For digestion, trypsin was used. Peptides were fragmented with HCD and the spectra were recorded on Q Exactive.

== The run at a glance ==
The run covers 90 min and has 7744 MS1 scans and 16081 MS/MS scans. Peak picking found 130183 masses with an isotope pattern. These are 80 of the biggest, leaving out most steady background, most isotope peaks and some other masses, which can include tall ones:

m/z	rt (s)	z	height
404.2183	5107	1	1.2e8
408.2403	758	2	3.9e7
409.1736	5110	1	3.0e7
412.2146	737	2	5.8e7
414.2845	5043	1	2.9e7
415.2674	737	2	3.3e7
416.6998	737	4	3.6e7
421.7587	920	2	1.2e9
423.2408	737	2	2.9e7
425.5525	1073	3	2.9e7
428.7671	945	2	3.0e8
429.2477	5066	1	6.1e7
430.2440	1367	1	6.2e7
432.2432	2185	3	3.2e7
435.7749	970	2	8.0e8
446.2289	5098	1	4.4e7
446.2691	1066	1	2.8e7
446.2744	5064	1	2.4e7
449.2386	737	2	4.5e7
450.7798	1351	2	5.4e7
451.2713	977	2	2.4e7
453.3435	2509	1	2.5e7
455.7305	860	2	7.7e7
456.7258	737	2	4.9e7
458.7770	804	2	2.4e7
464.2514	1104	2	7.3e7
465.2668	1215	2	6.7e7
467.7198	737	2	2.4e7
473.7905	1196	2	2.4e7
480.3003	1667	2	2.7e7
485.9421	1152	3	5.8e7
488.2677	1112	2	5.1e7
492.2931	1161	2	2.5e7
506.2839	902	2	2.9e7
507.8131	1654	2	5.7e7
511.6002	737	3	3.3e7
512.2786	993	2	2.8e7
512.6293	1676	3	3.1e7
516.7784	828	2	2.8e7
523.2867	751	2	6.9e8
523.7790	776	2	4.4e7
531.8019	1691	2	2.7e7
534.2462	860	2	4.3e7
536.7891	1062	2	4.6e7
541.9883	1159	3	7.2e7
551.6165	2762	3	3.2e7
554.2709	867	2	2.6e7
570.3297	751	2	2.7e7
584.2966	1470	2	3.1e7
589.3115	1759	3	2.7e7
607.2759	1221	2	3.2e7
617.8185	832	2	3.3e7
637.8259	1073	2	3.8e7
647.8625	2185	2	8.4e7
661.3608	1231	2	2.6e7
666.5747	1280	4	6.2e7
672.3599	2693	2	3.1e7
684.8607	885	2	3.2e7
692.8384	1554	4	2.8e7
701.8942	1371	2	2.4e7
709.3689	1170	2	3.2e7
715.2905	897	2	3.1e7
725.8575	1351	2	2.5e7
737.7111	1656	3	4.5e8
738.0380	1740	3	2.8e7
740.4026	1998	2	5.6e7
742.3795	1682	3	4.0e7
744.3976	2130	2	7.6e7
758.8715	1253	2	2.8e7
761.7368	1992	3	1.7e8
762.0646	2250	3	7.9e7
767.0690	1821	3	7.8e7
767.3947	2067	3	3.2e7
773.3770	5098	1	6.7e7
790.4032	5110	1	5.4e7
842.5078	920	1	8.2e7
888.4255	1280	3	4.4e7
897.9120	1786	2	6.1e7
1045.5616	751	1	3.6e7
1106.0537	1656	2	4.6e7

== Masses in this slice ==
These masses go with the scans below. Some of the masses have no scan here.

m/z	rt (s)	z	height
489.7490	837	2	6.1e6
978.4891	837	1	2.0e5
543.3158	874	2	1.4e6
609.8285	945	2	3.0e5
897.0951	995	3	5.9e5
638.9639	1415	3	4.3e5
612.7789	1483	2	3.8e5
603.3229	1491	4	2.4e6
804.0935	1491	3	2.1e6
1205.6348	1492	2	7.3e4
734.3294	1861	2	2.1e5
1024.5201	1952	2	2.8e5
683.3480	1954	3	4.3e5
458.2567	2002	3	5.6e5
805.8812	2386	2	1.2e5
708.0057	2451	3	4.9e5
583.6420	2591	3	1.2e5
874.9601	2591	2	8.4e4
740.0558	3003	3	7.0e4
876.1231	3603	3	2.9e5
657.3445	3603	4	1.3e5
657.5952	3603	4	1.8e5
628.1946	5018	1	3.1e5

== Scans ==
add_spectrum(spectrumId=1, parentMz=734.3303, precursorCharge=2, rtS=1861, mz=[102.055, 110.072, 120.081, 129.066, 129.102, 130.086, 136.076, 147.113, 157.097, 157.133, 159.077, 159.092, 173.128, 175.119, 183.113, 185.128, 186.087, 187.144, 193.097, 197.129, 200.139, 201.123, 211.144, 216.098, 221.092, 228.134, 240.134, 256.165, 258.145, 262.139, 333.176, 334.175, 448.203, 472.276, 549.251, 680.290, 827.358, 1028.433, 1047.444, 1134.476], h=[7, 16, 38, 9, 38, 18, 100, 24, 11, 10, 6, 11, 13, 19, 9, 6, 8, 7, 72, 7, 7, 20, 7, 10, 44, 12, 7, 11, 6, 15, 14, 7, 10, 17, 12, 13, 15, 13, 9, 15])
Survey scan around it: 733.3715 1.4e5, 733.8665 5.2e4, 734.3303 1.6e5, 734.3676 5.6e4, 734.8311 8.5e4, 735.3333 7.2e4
Explained peaks: immonium F at 120.081 | y1-H2O+ at 129.102 | y1-NH3+ at 130.086 | immonium Y at 136.076 | y1+ at 147.113 | internal LS-CO at 173.128 | internal LS-H2O at 183.113 | a2+ at 193.097 | internal LS at 201.123 | b2+ at 221.092 | internal LSG-H2O at 240.134 | internal LSG at 258.145 | y2+ at 262.139 | y3+ at 333.176 | b3+ at 334.175 | y4+ at 448.203 | y5+ at 549.251 | y6+ at 680.290 | y7+ at 827.358 | y9+ at 1047.444 | y10+ at 1134.476
Proposed peptide: GYLSGYFMTDADK, probability 0.99

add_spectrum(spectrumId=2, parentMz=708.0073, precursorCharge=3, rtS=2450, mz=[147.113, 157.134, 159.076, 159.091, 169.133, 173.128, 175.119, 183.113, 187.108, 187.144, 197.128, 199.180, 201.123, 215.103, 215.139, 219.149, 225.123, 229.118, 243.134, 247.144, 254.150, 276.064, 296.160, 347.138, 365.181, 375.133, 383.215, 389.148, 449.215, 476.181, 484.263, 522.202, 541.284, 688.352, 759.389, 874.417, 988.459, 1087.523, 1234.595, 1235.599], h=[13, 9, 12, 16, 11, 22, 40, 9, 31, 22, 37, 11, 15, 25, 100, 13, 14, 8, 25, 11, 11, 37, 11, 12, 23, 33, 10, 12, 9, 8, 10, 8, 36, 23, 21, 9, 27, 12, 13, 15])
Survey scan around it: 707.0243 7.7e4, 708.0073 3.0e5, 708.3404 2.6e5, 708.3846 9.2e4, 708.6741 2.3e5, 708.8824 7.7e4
Explained peaks: internal AS at 159.076 | internal SL-CO at 173.128 | y1+ at 175.119 | internal SL-H2O at 183.113 | internal DV-CO at 187.108 | internal SL at 201.123 | internal DV at 215.103 | a2+ at 215.139 | internal VF-CO at 219.149 | b2-H2O+ at 225.123 | b2+ at 243.134 | internal VF at 247.144 | internal C[+57.0215]D at 276.064 | b3-H2O+ at 296.160 | internal C[+57.0215]DV at 375.133 | y3+ at 383.215 | internal LC[+57.0215]D at 389.148 | internal SLC[+57.0215]D at 476.181 | y4+ at 484.263 | internal C[+57.0215]DVF at 522.202 | y5+ at 541.284 | y6+ at 688.352 | y7+ at 759.389 | y8+ at 874.417 | y9+ at 988.459 | y10+ at 1087.523 | y11+ at 1234.595 | y11+ isotope at 1235.599
Proposed peptide: ELASLC[+57.0215]DVFVNDAFGTAHR, probability 0.99

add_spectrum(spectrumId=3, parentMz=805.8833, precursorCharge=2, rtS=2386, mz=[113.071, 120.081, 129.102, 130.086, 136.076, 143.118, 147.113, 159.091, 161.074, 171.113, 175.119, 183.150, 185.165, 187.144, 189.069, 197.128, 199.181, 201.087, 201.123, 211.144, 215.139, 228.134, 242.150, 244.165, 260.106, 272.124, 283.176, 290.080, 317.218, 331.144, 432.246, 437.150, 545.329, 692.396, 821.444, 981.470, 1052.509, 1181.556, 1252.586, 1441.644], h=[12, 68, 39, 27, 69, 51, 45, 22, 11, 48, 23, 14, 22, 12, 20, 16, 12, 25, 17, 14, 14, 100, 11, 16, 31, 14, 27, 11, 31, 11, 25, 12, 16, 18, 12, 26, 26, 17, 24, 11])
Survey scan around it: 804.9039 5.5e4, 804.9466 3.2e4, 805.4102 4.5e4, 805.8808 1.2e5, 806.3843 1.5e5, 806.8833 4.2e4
Explained peaks: immonium F at 120.081 | y1-H2O+ at 129.102 | y1-NH3+ at 130.086 | a2+ at 143.118 | y1+ at 147.113 | internal GM-CO at 161.074 | b2+ at 171.113 | internal GM at 189.069 | internal AE at 201.087 | b3+ at 228.134 | internal GMA at 260.106 | internal AEA at 272.124 | internal C[+57.0215]E at 290.080 | y3+ at 317.218 | y4+ at 432.246 | internal C[+57.0215]EF at 437.150 | y5+ at 545.329 | y6+ at 692.396 | y7+ at 821.444 | y8+ at 981.470 | y9+ at 1052.509 | y10+ at 1181.556 | y11+ at 1252.586
Proposed peptide: AVGMAEAC[+57.0215]EFLDGIK, probability 0.99

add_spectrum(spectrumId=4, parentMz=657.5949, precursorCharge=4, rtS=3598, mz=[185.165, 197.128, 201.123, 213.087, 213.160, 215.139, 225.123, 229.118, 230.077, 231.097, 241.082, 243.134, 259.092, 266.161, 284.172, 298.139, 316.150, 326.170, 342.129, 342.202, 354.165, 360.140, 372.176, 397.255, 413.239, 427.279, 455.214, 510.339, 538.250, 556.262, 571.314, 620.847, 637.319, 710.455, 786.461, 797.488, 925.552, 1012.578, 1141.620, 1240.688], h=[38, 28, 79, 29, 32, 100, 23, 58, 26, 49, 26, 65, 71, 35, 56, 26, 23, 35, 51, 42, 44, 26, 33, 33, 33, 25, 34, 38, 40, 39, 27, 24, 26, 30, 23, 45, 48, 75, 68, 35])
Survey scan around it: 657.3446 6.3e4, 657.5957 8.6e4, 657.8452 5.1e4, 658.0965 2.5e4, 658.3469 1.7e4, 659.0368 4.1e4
Explained peaks: internal IV-CO at 185.165 | internal LT-H2O at 197.128 | internal TV at 201.123 | b2-H2O+ at 213.087 | internal IV at 213.160 | internal LT at 215.139 | internal EL-H2O at 225.123 | internal VE at 229.118 | internal DN at 230.077 | b2+ at 231.097 | internal EE-H2O at 241.082 | internal EL at 243.134 | internal EE at 259.092 | y2-H2O+ at 266.161 | y2+ at 284.172 | internal TVD-H2O at 298.139 | internal TVD at 316.150 | b3-H2O+ at 342.129 | internal EIV at 342.202 | internal IEE-H2O at 354.165 | b3+ at 360.140 | internal IEE at 372.176 | y3+ at 397.255 | b4-H2O+ at 455.214 | y4+ at 510.339 | b5-H2O+ at 556.262 | y11++ at 571.314 | y12++ at 620.847 | y6+ at 710.455 | y7+ at 797.488 | y9+ at 925.552 | y10+ at 1012.578 | y11+ at 1141.620 | y12+ at 1240.688
Proposed peptide: ETELTVDNIEEIVESGASTVLLHK via the M+1 peak, probability 0.90

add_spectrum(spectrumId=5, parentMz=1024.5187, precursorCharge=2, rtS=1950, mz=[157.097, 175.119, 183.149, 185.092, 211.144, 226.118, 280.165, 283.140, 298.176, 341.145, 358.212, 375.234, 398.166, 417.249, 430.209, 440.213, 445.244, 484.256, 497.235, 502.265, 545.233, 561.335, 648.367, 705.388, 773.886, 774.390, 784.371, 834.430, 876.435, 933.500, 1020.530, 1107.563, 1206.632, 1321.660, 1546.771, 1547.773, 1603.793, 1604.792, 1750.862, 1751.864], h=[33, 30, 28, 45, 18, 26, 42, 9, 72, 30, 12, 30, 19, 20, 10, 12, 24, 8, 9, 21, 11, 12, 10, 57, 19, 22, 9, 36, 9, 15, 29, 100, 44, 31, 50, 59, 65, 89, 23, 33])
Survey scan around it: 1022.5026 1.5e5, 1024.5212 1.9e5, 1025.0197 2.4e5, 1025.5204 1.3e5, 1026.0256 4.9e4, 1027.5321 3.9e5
Explained peaks: a2+ at 157.097 | y1+ at 175.119 | internal PI-CO at 183.149 | b2+ at 185.092 | internal PI at 211.144 | internal PQ at 226.118 | b3-H2O+ at 280.165 | internal GPQ at 283.140 | b3+ at 298.176 | internal PQD at 341.145 | y3-NH3+ at 358.212 | y3+ at 375.234 | internal GPQD at 398.166 | a4+ at 417.249 | internal FGPQ at 430.209 | internal PQDV at 440.213 | b4+ at 445.244 | b5-H2O+ at 484.256 | b5+ at 502.265 | y5+ at 561.335 | y6+ at 648.367 | y7+ at 705.388 | y15++ at 773.886 | y15++ isotope at 774.390 | y8+ at 834.430 | y9+ at 933.500 | y10+ at 1020.530 | y11+ at 1107.563 | y12+ at 1206.632 | y13+ at 1321.660 | y15+ at 1546.771 | y15+ isotope at 1547.773 | y16+ at 1603.793 | y16+ isotope at 1604.792 | y17+ at 1750.862 | y17+ isotope at 1751.864
Proposed peptide: SPIFGPQDVSSVEGSSVSIR, probability 0.99

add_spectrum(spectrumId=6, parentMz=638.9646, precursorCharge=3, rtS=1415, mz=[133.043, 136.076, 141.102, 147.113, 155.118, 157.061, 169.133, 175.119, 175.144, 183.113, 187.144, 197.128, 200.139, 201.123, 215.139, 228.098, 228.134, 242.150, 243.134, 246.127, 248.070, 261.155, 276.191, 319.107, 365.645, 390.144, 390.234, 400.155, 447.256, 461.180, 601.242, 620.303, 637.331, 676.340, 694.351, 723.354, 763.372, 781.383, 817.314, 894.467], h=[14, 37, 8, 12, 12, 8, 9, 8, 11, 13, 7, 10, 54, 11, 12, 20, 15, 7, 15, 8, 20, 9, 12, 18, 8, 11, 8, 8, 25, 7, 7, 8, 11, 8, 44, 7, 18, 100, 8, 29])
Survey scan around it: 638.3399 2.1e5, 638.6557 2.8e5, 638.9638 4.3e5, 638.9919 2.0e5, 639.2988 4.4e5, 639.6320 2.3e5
Explained peaks: none
Proposed peptide: no peptide assigned

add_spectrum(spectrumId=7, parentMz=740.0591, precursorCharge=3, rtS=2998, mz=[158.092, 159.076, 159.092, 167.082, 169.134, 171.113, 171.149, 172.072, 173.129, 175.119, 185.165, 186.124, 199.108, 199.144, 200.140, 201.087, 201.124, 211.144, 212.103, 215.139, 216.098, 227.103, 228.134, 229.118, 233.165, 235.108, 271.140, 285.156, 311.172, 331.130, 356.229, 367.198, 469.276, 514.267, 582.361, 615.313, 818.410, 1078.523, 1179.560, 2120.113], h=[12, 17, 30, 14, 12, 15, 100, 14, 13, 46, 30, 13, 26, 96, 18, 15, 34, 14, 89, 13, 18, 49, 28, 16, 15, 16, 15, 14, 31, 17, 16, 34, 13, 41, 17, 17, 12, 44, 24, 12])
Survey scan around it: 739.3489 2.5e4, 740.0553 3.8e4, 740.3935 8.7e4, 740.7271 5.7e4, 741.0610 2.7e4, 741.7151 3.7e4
Explained peaks: a2+ at 171.149 | b2+ at 199.144 | internal TGG at 216.098 | internal VGN at 271.140 | internal GNI at 285.156 | internal PNV at 311.172 | y3+ at 367.198 | b5+ at 469.276 | y4+ at 514.267 | b6+ at 582.361 | y5+ at 615.313 | y10+ at 1078.523 | y11+ at 1179.560
Proposed peptide: VVVGNIFPNVTGGFTTTFGYK, probability 0.90

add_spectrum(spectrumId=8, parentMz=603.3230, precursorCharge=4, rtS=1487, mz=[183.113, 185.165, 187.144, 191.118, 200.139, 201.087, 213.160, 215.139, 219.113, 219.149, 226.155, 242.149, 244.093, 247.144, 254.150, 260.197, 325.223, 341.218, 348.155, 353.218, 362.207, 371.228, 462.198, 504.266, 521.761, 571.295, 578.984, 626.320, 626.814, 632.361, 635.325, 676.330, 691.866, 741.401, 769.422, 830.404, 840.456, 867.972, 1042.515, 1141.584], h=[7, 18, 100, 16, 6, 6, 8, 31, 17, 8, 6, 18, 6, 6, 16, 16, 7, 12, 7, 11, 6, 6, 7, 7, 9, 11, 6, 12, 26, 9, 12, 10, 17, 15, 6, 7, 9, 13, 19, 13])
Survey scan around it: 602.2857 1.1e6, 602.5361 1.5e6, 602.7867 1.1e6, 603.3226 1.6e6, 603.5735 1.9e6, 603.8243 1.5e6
Explained peaks: internal VI-CO at 185.165 | a2+ at 187.144 | internal FA-CO at 191.118 | internal AE at 201.087 | internal VI at 213.160 | b2+ at 215.139 | internal FA at 219.113 | internal IQ at 242.149 | internal EN at 244.093 | internal PGV at 254.150 | y2+ at 260.197 | internal VIQ at 341.218 | internal FAE at 348.155 | internal PGVV at 353.218 | b3+ at 362.207 | y3-H2O+ at 371.228 | internal FAEN at 462.198 | y4+ at 504.266 | y9++ at 521.761 | y10++ at 571.295 | y16+++ at 578.984 | y11-H2O++ at 626.320 | y11-NH3++ at 626.814 | y5+ at 632.361 | y11++ at 635.325 | b6+ at 676.330 | y12++ at 691.866 | y13++ at 741.401 | y6+ at 769.422 | b8+ at 830.404 | y7+ at 840.456 | y16++ at 867.972 | y9+ at 1042.515 | y10+ at 1141.584
Proposed peptide: TLFAENPGVVIQVSDAHKDELK, probability 0.99

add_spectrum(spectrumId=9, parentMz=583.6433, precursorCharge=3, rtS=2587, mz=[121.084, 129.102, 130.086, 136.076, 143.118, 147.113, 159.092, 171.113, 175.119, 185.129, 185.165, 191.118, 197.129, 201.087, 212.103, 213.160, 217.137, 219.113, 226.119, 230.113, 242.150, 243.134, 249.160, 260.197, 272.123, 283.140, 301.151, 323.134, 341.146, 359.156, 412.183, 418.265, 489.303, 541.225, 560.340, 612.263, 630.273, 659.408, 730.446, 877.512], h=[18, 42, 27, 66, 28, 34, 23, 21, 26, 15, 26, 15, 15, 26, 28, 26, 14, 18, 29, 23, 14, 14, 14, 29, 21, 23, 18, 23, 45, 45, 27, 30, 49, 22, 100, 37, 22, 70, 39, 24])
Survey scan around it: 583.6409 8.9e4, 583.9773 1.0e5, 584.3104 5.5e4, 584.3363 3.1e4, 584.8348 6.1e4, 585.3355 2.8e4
Explained peaks: y1-H2O+ at 129.102 | y1-NH3+ at 130.086 | internal AV-CO at 143.118 | y1+ at 147.113 | internal AV at 171.113 | internal AL at 185.129 | internal FA-CO at 191.118 | internal AE at 201.087 | internal TQ-H2O at 212.103 | internal FA at 219.113 | internal TQ at 230.113 | internal AVA at 242.150 | internal LE at 243.134 | y2+ at 260.197 | internal AEA at 272.123 | internal TQA-H2O at 283.140 | internal TQA at 301.151 | b3-H2O+ at 341.146 | b3+ at 359.156 | b4-H2O+ at 412.183 | y4+ at 418.265 | y5+ at 489.303 | b5-H2O+ at 541.225 | y6+ at 560.340 | b6-H2O+ at 612.263 | b6+ at 630.273 | y7+ at 659.408 | y8+ at 730.446 | y9+ at 877.512
Proposed peptide: ETQAEALEFAVAASALK, probability 0.99

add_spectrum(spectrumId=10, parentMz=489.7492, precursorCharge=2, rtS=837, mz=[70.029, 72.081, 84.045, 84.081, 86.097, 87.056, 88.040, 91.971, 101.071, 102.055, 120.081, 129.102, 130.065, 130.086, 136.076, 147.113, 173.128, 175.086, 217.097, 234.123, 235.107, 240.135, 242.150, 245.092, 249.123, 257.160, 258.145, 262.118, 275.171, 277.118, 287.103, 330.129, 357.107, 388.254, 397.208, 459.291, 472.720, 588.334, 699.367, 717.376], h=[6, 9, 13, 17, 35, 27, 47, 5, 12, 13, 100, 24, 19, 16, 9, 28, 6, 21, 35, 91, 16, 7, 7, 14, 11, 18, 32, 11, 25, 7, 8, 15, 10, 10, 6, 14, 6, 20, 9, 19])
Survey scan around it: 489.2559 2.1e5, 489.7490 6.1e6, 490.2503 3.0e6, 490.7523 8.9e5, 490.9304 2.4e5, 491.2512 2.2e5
Explained peaks: immonium E-H2O at 84.045 | immonium K-NH3 at 84.081 | immonium L/I at 86.097 | a1+ at 87.056 | immonium Q at 101.071 | immonium E at 102.055 | immonium F at 120.081 | y1-H2O+ at 129.102 | y1-NH3+ at 130.086 | y1+ at 147.113 | a2+ at 234.123 | internal IQ at 242.150 | b2-NH3+ at 245.092 | internal FE-CO at 249.123 | y2-H2O+ at 257.160 | y2-NH3+ at 258.145 | b2+ at 262.118 | y2+ at 275.171 | internal FE at 277.118 | internal EEA at 330.129 | y3+ at 388.254 | y4+ at 459.291 | y5+ at 588.334 | y6-H2O+ at 699.367 | y6+ at 717.376
Proposed peptide: NFEEAIQK, probability 0.99

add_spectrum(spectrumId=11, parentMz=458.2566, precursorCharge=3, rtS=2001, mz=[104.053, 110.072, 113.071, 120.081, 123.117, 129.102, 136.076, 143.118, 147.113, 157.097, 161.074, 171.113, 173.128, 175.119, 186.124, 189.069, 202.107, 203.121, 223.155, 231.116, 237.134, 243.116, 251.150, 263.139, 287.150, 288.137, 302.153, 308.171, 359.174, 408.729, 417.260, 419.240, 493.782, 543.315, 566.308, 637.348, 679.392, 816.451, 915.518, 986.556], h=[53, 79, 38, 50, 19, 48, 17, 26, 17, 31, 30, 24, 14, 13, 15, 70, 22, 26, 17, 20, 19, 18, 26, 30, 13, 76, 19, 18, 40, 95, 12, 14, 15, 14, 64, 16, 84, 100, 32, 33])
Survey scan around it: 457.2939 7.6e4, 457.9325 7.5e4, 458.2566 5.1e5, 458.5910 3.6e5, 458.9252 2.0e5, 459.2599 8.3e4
Explained peaks: immonium M at 104.053 | immonium H at 110.072 | immonium F at 120.081 | a2+ at 129.102 | internal VA-CO at 143.118 | b2+ at 157.097 | internal GM-CO at 161.074 | internal VA at 171.113 | internal GM at 189.069 | internal MV-CO at 203.121 | internal HL-CO at 223.155 | internal MV at 231.116 | internal VH at 237.134 | internal HL at 251.150 | y2+ at 263.139 | b3+ at 288.137 | internal MVA at 302.153 | internal AVH at 308.171 | internal GMVA at 359.174 | y6++ at 408.729 | internal LFR at 417.260 | y3+ at 419.240 | y8++ at 493.782 | y9++ at 543.315 | y4+ at 566.308 | y11++ at 637.348 | y5+ at 679.392 | y6+ at 816.451 | y7+ at 915.518 | y8+ at 986.556
Proposed peptide: VGMVAVHLFRPF, probability 0.99

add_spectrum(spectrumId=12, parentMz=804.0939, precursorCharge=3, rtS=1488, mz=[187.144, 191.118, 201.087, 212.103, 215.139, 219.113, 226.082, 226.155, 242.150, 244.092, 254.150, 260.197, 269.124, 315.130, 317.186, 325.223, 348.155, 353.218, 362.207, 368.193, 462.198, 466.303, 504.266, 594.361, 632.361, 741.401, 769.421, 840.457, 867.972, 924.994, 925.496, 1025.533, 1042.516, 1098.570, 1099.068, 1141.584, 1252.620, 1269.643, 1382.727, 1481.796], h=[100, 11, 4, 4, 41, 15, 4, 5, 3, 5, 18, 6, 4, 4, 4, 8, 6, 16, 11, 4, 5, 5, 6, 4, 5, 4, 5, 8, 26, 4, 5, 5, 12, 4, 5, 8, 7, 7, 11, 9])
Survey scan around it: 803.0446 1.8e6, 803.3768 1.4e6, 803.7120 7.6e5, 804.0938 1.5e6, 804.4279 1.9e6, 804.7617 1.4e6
Same neutral mass as scan 8, in a different charge state and at about the same time. The peaks in common include scan 8's y4+, y5+, y6+, y7+, y9+, y10+, y13++ and y16++.
Explained peaks: a2+ at 187.144 | internal FA-CO at 191.118 | internal AE at 201.087 | internal NP at 212.103 | b2+ at 215.139 | internal FA at 219.113 | internal EN-H2O at 226.082 | internal IQ at 242.150 | internal EN at 244.092 | internal PGV at 254.150 | y2+ at 260.197 | internal NPG at 269.124 | internal AEN at 315.130 | internal FAE at 348.155 | internal PGVV at 353.218 | b3+ at 362.207 | internal NPGV at 368.193 | internal FAEN at 462.198 | internal PGVVI at 466.303 | y4+ at 504.266 | internal PGVVIQ at 594.361 | y5+ at 632.361 | y13++ at 741.401 | y6+ at 769.421 | y7+ at 840.457 | y16++ at 867.972 | y17++ at 924.994 | y17++ isotope at 925.496 | y9+ at 1042.516 | y20++ at 1098.570 | y20++ isotope at 1099.068 | y10+ at 1141.584 | y11-NH3+ at 1252.620 | y11+ at 1269.643 | y12+ at 1382.727 | y13+ at 1481.796
Proposed peptide: TLFAENPGVVIQVSDAHKDELK, probability 0.99

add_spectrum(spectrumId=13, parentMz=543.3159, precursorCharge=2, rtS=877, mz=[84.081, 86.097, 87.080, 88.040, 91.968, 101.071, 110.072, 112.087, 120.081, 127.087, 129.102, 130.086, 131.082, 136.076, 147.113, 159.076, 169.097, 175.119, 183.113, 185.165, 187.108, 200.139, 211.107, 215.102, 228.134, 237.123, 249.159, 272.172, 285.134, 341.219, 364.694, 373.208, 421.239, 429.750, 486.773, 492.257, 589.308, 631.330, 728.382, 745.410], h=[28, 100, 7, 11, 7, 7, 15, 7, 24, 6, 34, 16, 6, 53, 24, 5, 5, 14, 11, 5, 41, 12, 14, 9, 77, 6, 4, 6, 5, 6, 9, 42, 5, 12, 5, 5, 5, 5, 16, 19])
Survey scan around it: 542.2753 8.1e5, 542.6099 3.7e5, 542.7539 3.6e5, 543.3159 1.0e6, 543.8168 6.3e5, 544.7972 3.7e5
Explained peaks: immonium L/I at 86.097 | immonium R-NH3 at 112.087 | immonium Y at 136.076 | y1+ at 175.119 | a2+ at 200.139 | b2-NH3+ at 211.107 | b2+ at 228.134 | y2+ at 272.172 | b3+ at 341.219 | y6-NH3++ at 364.694 | y6++ at 373.208 | y7++ at 429.750 | y8++ at 486.773 | y5-NH3+ at 631.330 | y6-NH3+ at 728.382 | y6+ at 745.410
Proposed peptide: LNLPYGRPR, probability 0.80; or another sequence or form, probability 0.20

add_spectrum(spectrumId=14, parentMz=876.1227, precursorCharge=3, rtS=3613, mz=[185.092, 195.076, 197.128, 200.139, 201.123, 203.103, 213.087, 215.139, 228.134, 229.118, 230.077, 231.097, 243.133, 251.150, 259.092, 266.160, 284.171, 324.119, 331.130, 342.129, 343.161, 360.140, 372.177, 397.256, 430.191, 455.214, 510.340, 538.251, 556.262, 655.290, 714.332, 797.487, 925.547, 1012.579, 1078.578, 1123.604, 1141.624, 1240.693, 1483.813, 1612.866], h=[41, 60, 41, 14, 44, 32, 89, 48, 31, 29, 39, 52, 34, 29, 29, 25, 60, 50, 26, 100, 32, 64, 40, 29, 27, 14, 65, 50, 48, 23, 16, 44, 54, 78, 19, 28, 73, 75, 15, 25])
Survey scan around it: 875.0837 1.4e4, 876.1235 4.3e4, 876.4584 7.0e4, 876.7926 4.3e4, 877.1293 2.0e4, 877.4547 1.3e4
Explained peaks: internal LT-H2O at 197.128 | internal NI-CO at 200.139 | internal TV at 201.123 | a2+ at 203.103 | b2-H2O+ at 213.087 | internal LT at 215.139 | internal NI at 228.134 | internal VE at 229.118 | internal DN at 230.077 | b2+ at 231.097 | internal EL at 243.133 | internal LH at 251.150 | internal EE at 259.092 | y2-H2O+ at 266.160 | y2+ at 284.171 | b3-H2O+ at 342.129 | internal DNI at 343.161 | b3+ at 360.140 | internal IEE at 372.177 | y3+ at 397.256 | internal TVDN at 430.191 | b4-H2O+ at 455.214 | y4+ at 510.340 | b5-H2O+ at 556.262 | y7+ at 797.487 | y9+ at 925.547 | y10+ at 1012.579 | y11-H2O+ at 1123.604 | y11+ at 1141.624 | y12+ at 1240.693
Proposed peptide: ETELTVDNIEEIVESGASTVLLHK, probability 0.90

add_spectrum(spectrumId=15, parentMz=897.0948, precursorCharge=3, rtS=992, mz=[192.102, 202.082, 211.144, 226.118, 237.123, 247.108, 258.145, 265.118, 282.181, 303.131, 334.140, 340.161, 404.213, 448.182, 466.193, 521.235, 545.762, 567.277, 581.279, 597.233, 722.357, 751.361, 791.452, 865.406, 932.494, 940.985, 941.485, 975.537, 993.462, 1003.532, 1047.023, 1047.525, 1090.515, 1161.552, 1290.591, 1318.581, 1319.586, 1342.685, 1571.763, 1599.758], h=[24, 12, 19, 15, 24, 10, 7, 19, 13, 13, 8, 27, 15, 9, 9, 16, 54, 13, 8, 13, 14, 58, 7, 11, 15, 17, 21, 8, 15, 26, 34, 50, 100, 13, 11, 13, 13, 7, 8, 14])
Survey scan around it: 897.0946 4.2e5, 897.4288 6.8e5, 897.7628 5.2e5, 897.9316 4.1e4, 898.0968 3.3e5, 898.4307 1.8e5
Explained peaks: internal SN at 202.082 | internal PL at 211.144 | internal PAG at 226.118 | a2+ at 237.123 | b2-H2O+ at 247.108 | y2-H2O+ at 258.145 | b2+ at 265.118 | internal APL at 282.181 | internal TSN at 303.131 | b3-H2O+ at 334.140 | internal PGAN at 340.161 | y4+ at 404.213 | b4-H2O+ at 448.182 | b4+ at 466.193 | y11++ at 545.762 | y5+ at 567.277 | y12++ at 581.279 | b5+ at 597.233 | y7+ at 751.361 | y8+ at 865.406 | y20++ at 940.985 | y20++ isotope at 941.485 | y10+ at 993.462 | y22++ at 1047.023 | y22++ isotope at 1047.525 | y11+ at 1090.515 | y12+ at 1161.552 | a13+ at 1290.591 | b13+ at 1318.581 | b13+ isotope at 1319.586 | a16+ at 1571.763 | b16+ at 1599.758
Proposed peptide: YTSNMPDGRPAGAPLAPGANPSYGAEK, probability 0.90

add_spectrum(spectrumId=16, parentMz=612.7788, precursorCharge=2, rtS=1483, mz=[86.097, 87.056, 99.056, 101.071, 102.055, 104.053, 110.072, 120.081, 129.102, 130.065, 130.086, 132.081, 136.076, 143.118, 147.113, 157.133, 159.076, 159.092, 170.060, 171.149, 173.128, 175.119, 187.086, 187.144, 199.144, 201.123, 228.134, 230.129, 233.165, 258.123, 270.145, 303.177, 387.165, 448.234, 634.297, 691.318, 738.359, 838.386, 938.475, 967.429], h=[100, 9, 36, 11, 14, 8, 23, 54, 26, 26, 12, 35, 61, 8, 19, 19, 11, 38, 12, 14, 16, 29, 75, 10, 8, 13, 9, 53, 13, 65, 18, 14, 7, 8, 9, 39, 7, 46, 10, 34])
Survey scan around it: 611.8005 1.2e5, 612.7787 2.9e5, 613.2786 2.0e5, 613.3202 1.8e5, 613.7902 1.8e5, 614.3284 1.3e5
Explained peaks: immonium L/I at 86.097 | immonium E at 102.055 | immonium F at 120.081 | immonium W at 159.092 | y1+ at 175.119 | a2+ at 230.129 | b2+ at 258.123 | b3+ at 387.165 | y3+ at 448.234 | y5+ at 634.297 | y6+ at 691.318 | y7+ at 838.386 | y8+ at 967.429
Proposed peptide: AWEFGGEC[+57.0215]IR, probability 0.99

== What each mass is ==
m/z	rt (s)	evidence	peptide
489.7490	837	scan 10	NFEEAIQK
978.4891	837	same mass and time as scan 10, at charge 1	NFEEAIQK
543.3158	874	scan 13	LNLPYGRPR (uncertain)
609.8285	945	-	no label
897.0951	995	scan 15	YTSNMPDGRPAGAPLAPGANPSYGAEK
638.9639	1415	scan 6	no label
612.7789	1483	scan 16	AWEFGGEC[+57.0215]IR
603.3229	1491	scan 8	TLFAENPGVVIQVSDAHKDELK
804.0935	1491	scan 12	TLFAENPGVVIQVSDAHKDELK
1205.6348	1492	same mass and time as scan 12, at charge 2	TLFAENPGVVIQVSDAHKDELK
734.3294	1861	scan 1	GYLSGYFMTDADK
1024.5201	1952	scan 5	SPIFGPQDVSSVEGSSVSIR
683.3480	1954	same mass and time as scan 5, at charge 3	SPIFGPQDVSSVEGSSVSIR
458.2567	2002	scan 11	VGMVAVHLFRPF
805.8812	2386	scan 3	AVGMAEAC[+57.0215]EFLDGIK
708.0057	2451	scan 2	ELASLC[+57.0215]DVFVNDAFGTAHR
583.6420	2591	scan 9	ETQAEALEFAVAASALK
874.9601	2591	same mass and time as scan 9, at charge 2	ETQAEALEFAVAASALK
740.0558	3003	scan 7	VVVGNIFPNVTGGFTTTFGYK
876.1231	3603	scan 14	ETELTVDNIEEIVESGASTVLLHK
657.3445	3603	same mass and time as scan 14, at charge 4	ETELTVDNIEEIVESGASTVLLHK
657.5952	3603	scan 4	ETELTVDNIEEIVESGASTVLLHK via the M+1 peak
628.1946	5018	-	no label